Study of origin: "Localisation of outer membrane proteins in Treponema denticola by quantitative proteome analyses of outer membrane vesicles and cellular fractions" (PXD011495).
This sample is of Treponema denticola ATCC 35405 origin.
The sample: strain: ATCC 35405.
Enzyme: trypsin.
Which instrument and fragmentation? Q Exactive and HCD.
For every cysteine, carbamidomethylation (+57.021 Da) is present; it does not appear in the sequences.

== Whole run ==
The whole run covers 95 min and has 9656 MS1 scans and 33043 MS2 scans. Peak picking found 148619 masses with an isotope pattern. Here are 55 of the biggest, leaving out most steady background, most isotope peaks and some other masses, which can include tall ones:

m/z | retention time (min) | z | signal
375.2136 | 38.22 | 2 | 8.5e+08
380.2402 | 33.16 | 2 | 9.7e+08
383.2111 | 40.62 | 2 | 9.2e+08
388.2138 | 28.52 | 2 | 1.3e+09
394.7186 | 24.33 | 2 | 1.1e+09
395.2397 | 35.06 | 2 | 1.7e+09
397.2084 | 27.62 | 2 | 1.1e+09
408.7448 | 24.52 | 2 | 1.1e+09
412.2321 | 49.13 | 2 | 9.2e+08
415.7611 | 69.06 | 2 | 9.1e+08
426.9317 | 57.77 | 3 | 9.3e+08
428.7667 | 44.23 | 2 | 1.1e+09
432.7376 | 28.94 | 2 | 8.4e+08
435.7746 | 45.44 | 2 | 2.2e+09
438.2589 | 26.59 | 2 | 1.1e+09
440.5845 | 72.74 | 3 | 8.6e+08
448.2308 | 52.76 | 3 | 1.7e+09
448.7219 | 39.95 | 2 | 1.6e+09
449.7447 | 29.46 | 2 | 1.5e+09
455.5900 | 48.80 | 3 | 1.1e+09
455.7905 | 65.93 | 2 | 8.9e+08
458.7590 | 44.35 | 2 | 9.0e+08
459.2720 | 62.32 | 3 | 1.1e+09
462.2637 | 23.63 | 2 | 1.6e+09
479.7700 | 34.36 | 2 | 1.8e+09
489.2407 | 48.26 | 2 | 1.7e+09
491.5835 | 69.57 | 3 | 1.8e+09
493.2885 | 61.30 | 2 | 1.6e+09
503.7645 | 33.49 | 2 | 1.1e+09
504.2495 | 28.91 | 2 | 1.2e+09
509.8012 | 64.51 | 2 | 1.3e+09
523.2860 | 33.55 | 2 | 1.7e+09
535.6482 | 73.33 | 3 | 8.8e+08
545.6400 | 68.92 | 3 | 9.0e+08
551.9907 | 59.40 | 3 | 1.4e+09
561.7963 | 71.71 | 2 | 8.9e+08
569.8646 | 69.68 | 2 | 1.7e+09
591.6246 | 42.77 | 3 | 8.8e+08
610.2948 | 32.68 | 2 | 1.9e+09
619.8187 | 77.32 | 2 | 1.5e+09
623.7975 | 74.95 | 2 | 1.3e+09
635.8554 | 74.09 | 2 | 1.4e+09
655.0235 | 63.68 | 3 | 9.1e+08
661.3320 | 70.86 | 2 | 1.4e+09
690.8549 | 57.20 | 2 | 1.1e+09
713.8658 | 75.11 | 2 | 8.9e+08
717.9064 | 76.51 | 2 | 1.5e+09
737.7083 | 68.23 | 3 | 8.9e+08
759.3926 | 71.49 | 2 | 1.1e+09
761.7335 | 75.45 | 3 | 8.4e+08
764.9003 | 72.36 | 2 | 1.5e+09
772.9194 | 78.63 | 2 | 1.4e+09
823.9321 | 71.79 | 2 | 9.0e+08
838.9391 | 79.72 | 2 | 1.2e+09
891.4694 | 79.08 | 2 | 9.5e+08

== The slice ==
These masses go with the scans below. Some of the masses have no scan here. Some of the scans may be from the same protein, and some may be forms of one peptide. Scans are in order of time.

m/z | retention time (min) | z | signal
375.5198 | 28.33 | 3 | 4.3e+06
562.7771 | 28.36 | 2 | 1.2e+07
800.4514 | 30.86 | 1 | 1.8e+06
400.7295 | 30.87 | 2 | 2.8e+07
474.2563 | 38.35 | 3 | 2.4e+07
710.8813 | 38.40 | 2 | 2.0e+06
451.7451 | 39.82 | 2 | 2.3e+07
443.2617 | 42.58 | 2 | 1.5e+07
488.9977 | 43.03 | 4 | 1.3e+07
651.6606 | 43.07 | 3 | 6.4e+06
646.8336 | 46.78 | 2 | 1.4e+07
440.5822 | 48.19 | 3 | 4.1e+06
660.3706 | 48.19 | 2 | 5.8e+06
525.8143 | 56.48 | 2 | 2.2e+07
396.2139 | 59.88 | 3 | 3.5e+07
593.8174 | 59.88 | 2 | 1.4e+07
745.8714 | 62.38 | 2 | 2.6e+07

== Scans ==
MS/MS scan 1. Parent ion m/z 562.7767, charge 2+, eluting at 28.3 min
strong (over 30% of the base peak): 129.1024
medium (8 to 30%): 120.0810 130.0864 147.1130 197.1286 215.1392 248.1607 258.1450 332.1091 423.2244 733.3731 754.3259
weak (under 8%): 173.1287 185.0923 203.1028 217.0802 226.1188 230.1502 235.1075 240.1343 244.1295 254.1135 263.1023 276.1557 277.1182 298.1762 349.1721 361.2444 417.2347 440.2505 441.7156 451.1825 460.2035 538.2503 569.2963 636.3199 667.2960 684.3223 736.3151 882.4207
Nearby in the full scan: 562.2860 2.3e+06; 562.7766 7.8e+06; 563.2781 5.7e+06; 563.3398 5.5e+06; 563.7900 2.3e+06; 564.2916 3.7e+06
Putative peptide: ELKSEDFEK
Confidence: 99%
Ions assigned: Imm-F = 120.0810 | y1-H2O = 129.1024 | y1-NH3 = 130.0864 | y1 = 147.1130 | a2 = 215.1392 | internal SE = 217.0802 | internal DF-CO = 235.1075 | y2-H2O = 258.1450 | internal DF = 263.1023 | y2 = 276.1557 | internal FE = 277.1182 | internal SED = 332.1091 | y3 = 423.2244 | b4-H2O = 440.2505 | y7^2 = 441.7156 | internal KSED = 460.2035 | y4 = 538.2503 | b5-H2O = 569.2963 | y5 = 667.2960 | b6-H2O = 684.3223 | y6-H2O = 736.3151 | y6 = 754.3259 | y7 = 882.4207

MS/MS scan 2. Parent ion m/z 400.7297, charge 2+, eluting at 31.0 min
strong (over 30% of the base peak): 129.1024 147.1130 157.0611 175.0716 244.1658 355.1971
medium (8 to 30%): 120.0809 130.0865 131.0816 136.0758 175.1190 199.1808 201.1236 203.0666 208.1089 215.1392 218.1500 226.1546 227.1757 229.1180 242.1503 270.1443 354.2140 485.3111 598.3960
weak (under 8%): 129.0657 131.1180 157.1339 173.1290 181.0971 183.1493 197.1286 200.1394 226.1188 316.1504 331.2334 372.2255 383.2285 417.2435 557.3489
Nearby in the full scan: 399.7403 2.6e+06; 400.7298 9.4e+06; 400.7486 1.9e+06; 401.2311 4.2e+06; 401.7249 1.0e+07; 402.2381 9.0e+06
Putative peptide: SDLIQPK
Confidence: 99%
Ions assigned: y1-H2O = 129.1024 | y1-NH3 = 130.0865 | y1 = 147.1130 | a2 = 175.0716 | internal LI-CO = 199.1808 | internal DL-CO = 201.1236 | b2 = 203.0666 | internal QP = 226.1188 | y2-H2O = 226.1546 | internal LI = 227.1757 | internal DL = 229.1180 | internal IQ = 242.1503 | y2 = 244.1658 | b3 = 316.1504 | y3-H2O = 354.2140 | y3-NH3 = 355.1971 | y3 = 372.2255 | y4 = 485.3111 | y5 = 598.3960

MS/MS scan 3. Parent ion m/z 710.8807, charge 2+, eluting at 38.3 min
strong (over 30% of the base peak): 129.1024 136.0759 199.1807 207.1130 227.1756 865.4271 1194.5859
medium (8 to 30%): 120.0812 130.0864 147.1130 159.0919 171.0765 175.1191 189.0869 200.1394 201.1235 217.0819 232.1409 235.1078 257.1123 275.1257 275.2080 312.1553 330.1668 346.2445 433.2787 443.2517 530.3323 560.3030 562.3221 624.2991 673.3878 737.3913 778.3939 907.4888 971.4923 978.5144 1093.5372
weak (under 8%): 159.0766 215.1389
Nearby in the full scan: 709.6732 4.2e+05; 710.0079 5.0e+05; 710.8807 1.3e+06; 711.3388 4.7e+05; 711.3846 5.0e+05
Putative peptide: LLTDISSEESAKK
Confidence: 99%
Ions assigned: y1-H2O = 129.1024 | y1-NH3 = 130.0864 | y1 = 147.1130 | internal SA = 159.0766 | internal TD-CO = 189.0869 | a2 = 199.1807 | internal AK = 200.1394 | internal IS = 201.1235 | internal LT = 215.1389 | internal TD = 217.0819 | b2 = 227.1756 | y2 = 275.2080 | internal LTD-H2O = 312.1553 | internal LTD = 330.1668 | y3 = 346.2445 | y4 = 433.2787 | b4 = 443.2517 | y5 = 562.3221 | y7 = 778.3939 | y8 = 865.4271 | y9 = 978.5144 | y10 = 1093.5372 | y11 = 1194.5859

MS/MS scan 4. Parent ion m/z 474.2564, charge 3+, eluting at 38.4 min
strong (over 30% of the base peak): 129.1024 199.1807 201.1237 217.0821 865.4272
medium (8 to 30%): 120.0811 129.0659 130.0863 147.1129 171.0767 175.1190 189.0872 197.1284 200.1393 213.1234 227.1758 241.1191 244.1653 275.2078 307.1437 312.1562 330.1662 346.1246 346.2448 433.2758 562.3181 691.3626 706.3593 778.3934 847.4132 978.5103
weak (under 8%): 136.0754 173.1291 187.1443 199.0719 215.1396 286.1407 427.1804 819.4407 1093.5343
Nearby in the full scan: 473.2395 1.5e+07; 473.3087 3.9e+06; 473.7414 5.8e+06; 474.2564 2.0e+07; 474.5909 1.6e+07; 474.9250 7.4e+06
Same neutral mass as scan 3, in a different charge state and at about the same time. Recurring here: that scan's y2, y3, y4, y5, y7, y8, y9 and y10.
Putative peptide: LLTDISSEESAKK
Confidence: 99%
Ions assigned: y1-H2O = 129.1024 | y1-NH3 = 130.0863 | y1 = 147.1129 | internal IS-CO = 173.1291 | internal LT-CO = 187.1443 | internal TD-CO = 189.0872 | internal LT-H2O = 197.1284 | internal TD-H2O = 199.0719 | a2 = 199.1807 | internal AK = 200.1393 | internal IS = 201.1237 | internal LT = 215.1396 | internal TD = 217.0821 | b2 = 227.1758 | y2 = 275.2078 | internal LTD-H2O = 312.1562 | internal LTD = 330.1662 | internal SEE = 346.1246 | y3 = 346.2448 | y4 = 433.2758 | y5 = 562.3181 | y6 = 691.3626 | y7 = 778.3934 | y8-H2O = 847.4132 | y8 = 865.4272 | y9 = 978.5103 | y10 = 1093.5343

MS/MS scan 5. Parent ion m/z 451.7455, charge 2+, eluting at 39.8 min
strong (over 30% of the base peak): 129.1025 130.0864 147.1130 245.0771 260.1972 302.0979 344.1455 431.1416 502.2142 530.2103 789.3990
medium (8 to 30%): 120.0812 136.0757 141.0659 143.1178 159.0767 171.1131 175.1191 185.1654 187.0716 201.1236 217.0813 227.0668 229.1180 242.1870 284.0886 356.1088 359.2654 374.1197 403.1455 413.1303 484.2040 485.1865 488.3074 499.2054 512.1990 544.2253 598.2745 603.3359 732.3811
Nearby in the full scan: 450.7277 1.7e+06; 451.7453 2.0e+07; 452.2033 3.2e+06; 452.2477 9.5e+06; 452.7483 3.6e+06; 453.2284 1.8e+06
Putative peptide: IGEDEVLK
Confidence: 99%
Ions assigned: y1-H2O = 129.1025 | y1-NH3 = 130.0864 | a2 = 143.1178 | y1 = 147.1130 | b2 = 171.1131 | y2-H2O = 242.1870 | y2 = 260.1972 | internal GED-H2O = 284.0886 | internal GED = 302.0979 | internal DEV = 344.1455 | internal EDE-H2O = 356.1088 | y3 = 359.2654 | internal EDE = 374.1197 | internal GEDE = 431.1416 | y4 = 488.3074 | b5 = 544.2253 | y5 = 603.3359 | y6 = 732.3811 | y7 = 789.3990

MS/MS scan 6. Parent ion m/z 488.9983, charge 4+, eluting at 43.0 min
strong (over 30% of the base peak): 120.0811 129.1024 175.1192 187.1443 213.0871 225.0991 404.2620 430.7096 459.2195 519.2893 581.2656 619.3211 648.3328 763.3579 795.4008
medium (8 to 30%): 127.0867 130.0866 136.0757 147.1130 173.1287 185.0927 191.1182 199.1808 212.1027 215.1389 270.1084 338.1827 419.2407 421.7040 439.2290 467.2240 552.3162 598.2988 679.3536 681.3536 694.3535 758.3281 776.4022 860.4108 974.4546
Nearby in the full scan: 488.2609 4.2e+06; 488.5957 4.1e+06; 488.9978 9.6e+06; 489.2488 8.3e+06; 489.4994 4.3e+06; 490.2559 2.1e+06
Putative peptide: TLSHLENLAGGPDEDTKR
Confidence: 99%
Ions assigned: y1 = 175.1192 | internal PD-CO = 185.0927 | a2 = 187.1443 | internal GGP = 212.1027 | internal PD = 213.0871 | b2 = 215.1389 | internal SH = 225.0991 | internal GPD = 270.1084 | internal LSH = 338.1827 | y3 = 404.2620 | y7-H2O^2 = 421.7040 | y7^2 = 430.7096 | b4 = 439.2290 | y8^2 = 459.2195 | internal SHLE = 467.2240 | y4 = 519.2893 | b5 = 552.3162 | y5 = 648.3328 | b6 = 681.3536 | y6 = 763.3579 | b7 = 795.4008 | y7 = 860.4108 | y9 = 974.4546

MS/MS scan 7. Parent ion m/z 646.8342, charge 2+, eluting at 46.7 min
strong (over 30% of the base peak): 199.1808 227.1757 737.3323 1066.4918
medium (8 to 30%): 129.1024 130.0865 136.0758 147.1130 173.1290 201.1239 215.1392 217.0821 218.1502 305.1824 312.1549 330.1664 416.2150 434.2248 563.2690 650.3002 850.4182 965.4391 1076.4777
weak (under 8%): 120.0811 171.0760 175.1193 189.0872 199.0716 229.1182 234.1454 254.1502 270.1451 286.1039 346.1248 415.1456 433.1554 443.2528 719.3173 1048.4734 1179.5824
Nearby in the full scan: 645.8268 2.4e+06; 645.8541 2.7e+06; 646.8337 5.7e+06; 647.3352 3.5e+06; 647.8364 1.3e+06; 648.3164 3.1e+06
Compared with scan 3, this peptide measures about 128.09 Da lighter. Shared peaks include scan 3's b2, b4 and y1. Shifted by that mass: scan 3's y3 to 218.1502 (y2 here), y4 to 305.1824 (y3 here), y5 to 434.2248 (y4 here), y7 to 650.3002 (y6 here), y8 to 737.3323 (y7 here).
Putative peptide: LLTDISSEESAK
Confidence: 99%
Ions assigned: y1-H2O = 129.1024 | y1-NH3 = 130.0865 | y1 = 147.1130 | internal TD-CO = 189.0872 | internal TD-H2O = 199.0716 | a2 = 199.1808 | y2-NH3 = 201.1239 | internal LT = 215.1392 | internal TD = 217.0821 | y2 = 218.1502 | b2 = 227.1757 | internal DI = 229.1182 | y3 = 305.1824 | internal LTD-H2O = 312.1549 | internal LTD = 330.1664 | internal SEE = 346.1248 | y4-H2O = 416.2150 | internal SSEE = 433.1554 | y4 = 434.2248 | b4 = 443.2528 | y5 = 563.2690 | y6 = 650.3002 | y7-H2O = 719.3173 | y7 = 737.3323 | y8 = 850.4182 | y9 = 965.4391 | y10-H2O = 1048.4734 | y10 = 1066.4918 | y11 = 1179.5824

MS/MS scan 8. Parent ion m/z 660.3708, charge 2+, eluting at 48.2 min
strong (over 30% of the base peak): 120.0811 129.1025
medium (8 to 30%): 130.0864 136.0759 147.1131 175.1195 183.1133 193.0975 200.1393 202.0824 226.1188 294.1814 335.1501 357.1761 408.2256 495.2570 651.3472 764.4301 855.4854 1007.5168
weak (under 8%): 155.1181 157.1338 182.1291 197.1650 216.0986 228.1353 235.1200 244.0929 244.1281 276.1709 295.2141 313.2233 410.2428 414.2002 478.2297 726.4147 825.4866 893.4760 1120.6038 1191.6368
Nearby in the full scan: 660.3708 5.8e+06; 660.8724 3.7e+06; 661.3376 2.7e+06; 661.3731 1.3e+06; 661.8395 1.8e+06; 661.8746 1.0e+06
Putative peptide: KALNELGVSNFK
Confidence: 99%
Ions assigned: Imm-F = 120.0811 | y1-H2O = 129.1025 | y1-NH3 = 130.0864 | y1 = 147.1131 | b2-H2O = 182.1291 | b2-NH3 = 183.1133 | b2 = 200.1393 | internal SN = 202.0824 | internal NE-CO = 216.0986 | internal GVS-H2O = 226.1188 | internal LN = 228.1353 | internal NE = 244.0929 | internal GVS = 244.1281 | y2-H2O = 276.1709 | y2 = 294.1814 | b3-H2O = 295.2141 | b3 = 313.2233 | internal LNE = 357.1761 | y3 = 408.2256 | b4-NH3 = 410.2428 | internal NELG = 414.2002 | y4-NH3 = 478.2297 | y4 = 495.2570 | y6 = 651.3472 | b7 = 726.4147 | y7 = 764.4301 | b8 = 825.4866 | y8 = 893.4760 | y9 = 1007.5168 | y10 = 1120.6038 | y11 = 1191.6368

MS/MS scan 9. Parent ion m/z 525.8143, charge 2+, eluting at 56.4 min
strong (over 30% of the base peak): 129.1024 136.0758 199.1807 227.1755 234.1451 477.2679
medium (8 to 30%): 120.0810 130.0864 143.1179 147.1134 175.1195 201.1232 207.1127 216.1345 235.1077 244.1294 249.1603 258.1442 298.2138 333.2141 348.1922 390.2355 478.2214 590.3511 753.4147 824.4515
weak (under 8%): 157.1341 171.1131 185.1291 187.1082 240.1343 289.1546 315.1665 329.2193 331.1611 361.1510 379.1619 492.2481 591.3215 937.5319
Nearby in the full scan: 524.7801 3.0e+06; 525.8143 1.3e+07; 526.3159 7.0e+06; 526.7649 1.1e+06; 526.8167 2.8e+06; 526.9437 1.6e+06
Putative peptide: ILAYISGVSK
Confidence: 99%
Ions assigned: y1-H2O = 129.1024 | y1-NH3 = 130.0864 | Imm-Y = 136.0758 | y1 = 147.1134 | internal LA-CO = 157.1341 | internal LA = 185.1291 | internal VS = 187.1082 | a2 = 199.1807 | internal IS = 201.1232 | internal AY-CO = 207.1127 | y2-H2O = 216.1345 | b2 = 227.1755 | y2 = 234.1451 | internal AY = 235.1077 | internal ISG-H2O = 240.1343 | internal SGV = 244.1294 | internal ISG = 258.1442 | b3 = 298.2138 | internal SGVS = 331.1611 | y3 = 333.2141 | internal LAY = 348.1922 | y4 = 390.2355 | y5 = 477.2679 | y6 = 590.3511 | y7 = 753.4147 | y8 = 824.4515 | y9 = 937.5319

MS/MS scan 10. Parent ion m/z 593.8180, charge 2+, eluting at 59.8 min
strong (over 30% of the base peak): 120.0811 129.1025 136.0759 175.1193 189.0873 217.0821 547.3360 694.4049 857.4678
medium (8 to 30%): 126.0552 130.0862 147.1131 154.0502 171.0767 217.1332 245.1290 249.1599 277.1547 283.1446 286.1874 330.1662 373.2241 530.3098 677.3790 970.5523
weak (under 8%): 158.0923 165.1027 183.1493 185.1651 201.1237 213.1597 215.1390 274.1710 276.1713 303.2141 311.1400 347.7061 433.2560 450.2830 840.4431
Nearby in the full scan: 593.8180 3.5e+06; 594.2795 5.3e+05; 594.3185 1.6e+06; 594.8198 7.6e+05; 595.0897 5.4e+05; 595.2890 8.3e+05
Putative peptide: SEIYFPFKR
Confidence: 99%
Ions assigned: Imm-F = 120.0811 | Imm-Y = 136.0759 | y1-NH3 = 158.0923 | y1 = 175.1193 | a2 = 189.0873 | b2 = 217.0821 | internal FP-CO = 217.1332 | internal FP = 245.1290 | internal IY-CO = 249.1599 | y4^2 = 274.1710 | internal FK = 276.1713 | internal IY = 277.1547 | internal YF-CO = 283.1446 | y2-NH3 = 286.1874 | y2 = 303.2141 | internal YF = 311.1400 | b3 = 330.1662 | y5^2 = 347.7061 | internal PFK = 373.2241 | y3-NH3 = 433.2560 | y3 = 450.2830 | y4-NH3 = 530.3098 | y4 = 547.3360 | y5-NH3 = 677.3790 | y5 = 694.4049 | y6-NH3 = 840.4431 | y6 = 857.4678 | y7 = 970.5523

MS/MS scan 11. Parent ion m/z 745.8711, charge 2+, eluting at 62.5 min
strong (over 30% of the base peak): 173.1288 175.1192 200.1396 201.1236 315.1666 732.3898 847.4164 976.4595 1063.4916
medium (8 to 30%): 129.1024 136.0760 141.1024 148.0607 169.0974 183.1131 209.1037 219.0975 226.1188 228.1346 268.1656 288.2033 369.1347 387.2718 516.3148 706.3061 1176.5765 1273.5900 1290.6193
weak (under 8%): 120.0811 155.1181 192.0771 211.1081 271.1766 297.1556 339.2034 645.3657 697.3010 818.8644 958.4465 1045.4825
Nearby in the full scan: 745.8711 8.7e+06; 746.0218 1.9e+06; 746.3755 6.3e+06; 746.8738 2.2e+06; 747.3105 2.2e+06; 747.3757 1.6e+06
Putative peptide: SLNLSEDSEEVLR
Confidence: 99%
Ions assigned: a2 = 173.1288 | y1 = 175.1192 | b2-H2O = 183.1131 | internal LN-CO = 200.1396 | b2 = 201.1236 | internal LN = 228.1346 | y2-NH3 = 271.1766 | y2 = 288.2033 | b3-H2O = 297.1556 | b3 = 315.1666 | y3 = 387.2718 | y4 = 516.3148 | y6 = 732.3898 | y7 = 847.4164 | y8-H2O = 958.4465 | y8 = 976.4595 | y9-H2O = 1045.4825 | y9 = 1063.4916 | y10 = 1176.5765 | y11-NH3 = 1273.5900 | y11 = 1290.6193

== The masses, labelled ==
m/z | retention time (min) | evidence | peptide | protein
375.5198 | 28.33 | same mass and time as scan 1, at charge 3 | ELKSEDFEK | hisS
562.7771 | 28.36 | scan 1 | ELKSEDFEK | hisS
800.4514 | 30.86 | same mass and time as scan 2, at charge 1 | SDLIQPK | hisS
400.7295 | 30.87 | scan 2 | SDLIQPK | hisS
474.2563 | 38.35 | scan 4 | LLTDISSEESAKK | hisS
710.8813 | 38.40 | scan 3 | LLTDISSEESAKK | hisS
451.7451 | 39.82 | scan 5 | IGEDEVLK | hisS
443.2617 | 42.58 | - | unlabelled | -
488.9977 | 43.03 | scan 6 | TLSHLENLAGGPDEDTKR | hisS
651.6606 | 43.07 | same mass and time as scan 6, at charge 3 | TLSHLENLAGGPDEDTKR | hisS
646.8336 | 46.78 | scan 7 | LLTDISSEESAK | hisS
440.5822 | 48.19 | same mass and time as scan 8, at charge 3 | KALNELGVSNFK | hisS
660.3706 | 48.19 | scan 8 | KALNELGVSNFK | hisS
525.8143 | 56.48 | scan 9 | ILAYISGVSK | hisS
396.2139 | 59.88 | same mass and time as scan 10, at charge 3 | SEIYFPFKR | hisS
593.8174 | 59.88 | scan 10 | SEIYFPFKR | hisS
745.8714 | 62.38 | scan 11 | SLNLSEDSEEVLR | hisS

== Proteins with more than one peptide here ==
- Scans 1, 2, 3, 4, 5, 6, 7, 8, 9, 10 and 11: 10 peptides of Histidine--tRNA ligase (hisS, P60920). These scans cover residues 2-8, 96-104, 149-160, 175-187 and 195-252 of its 448 residues.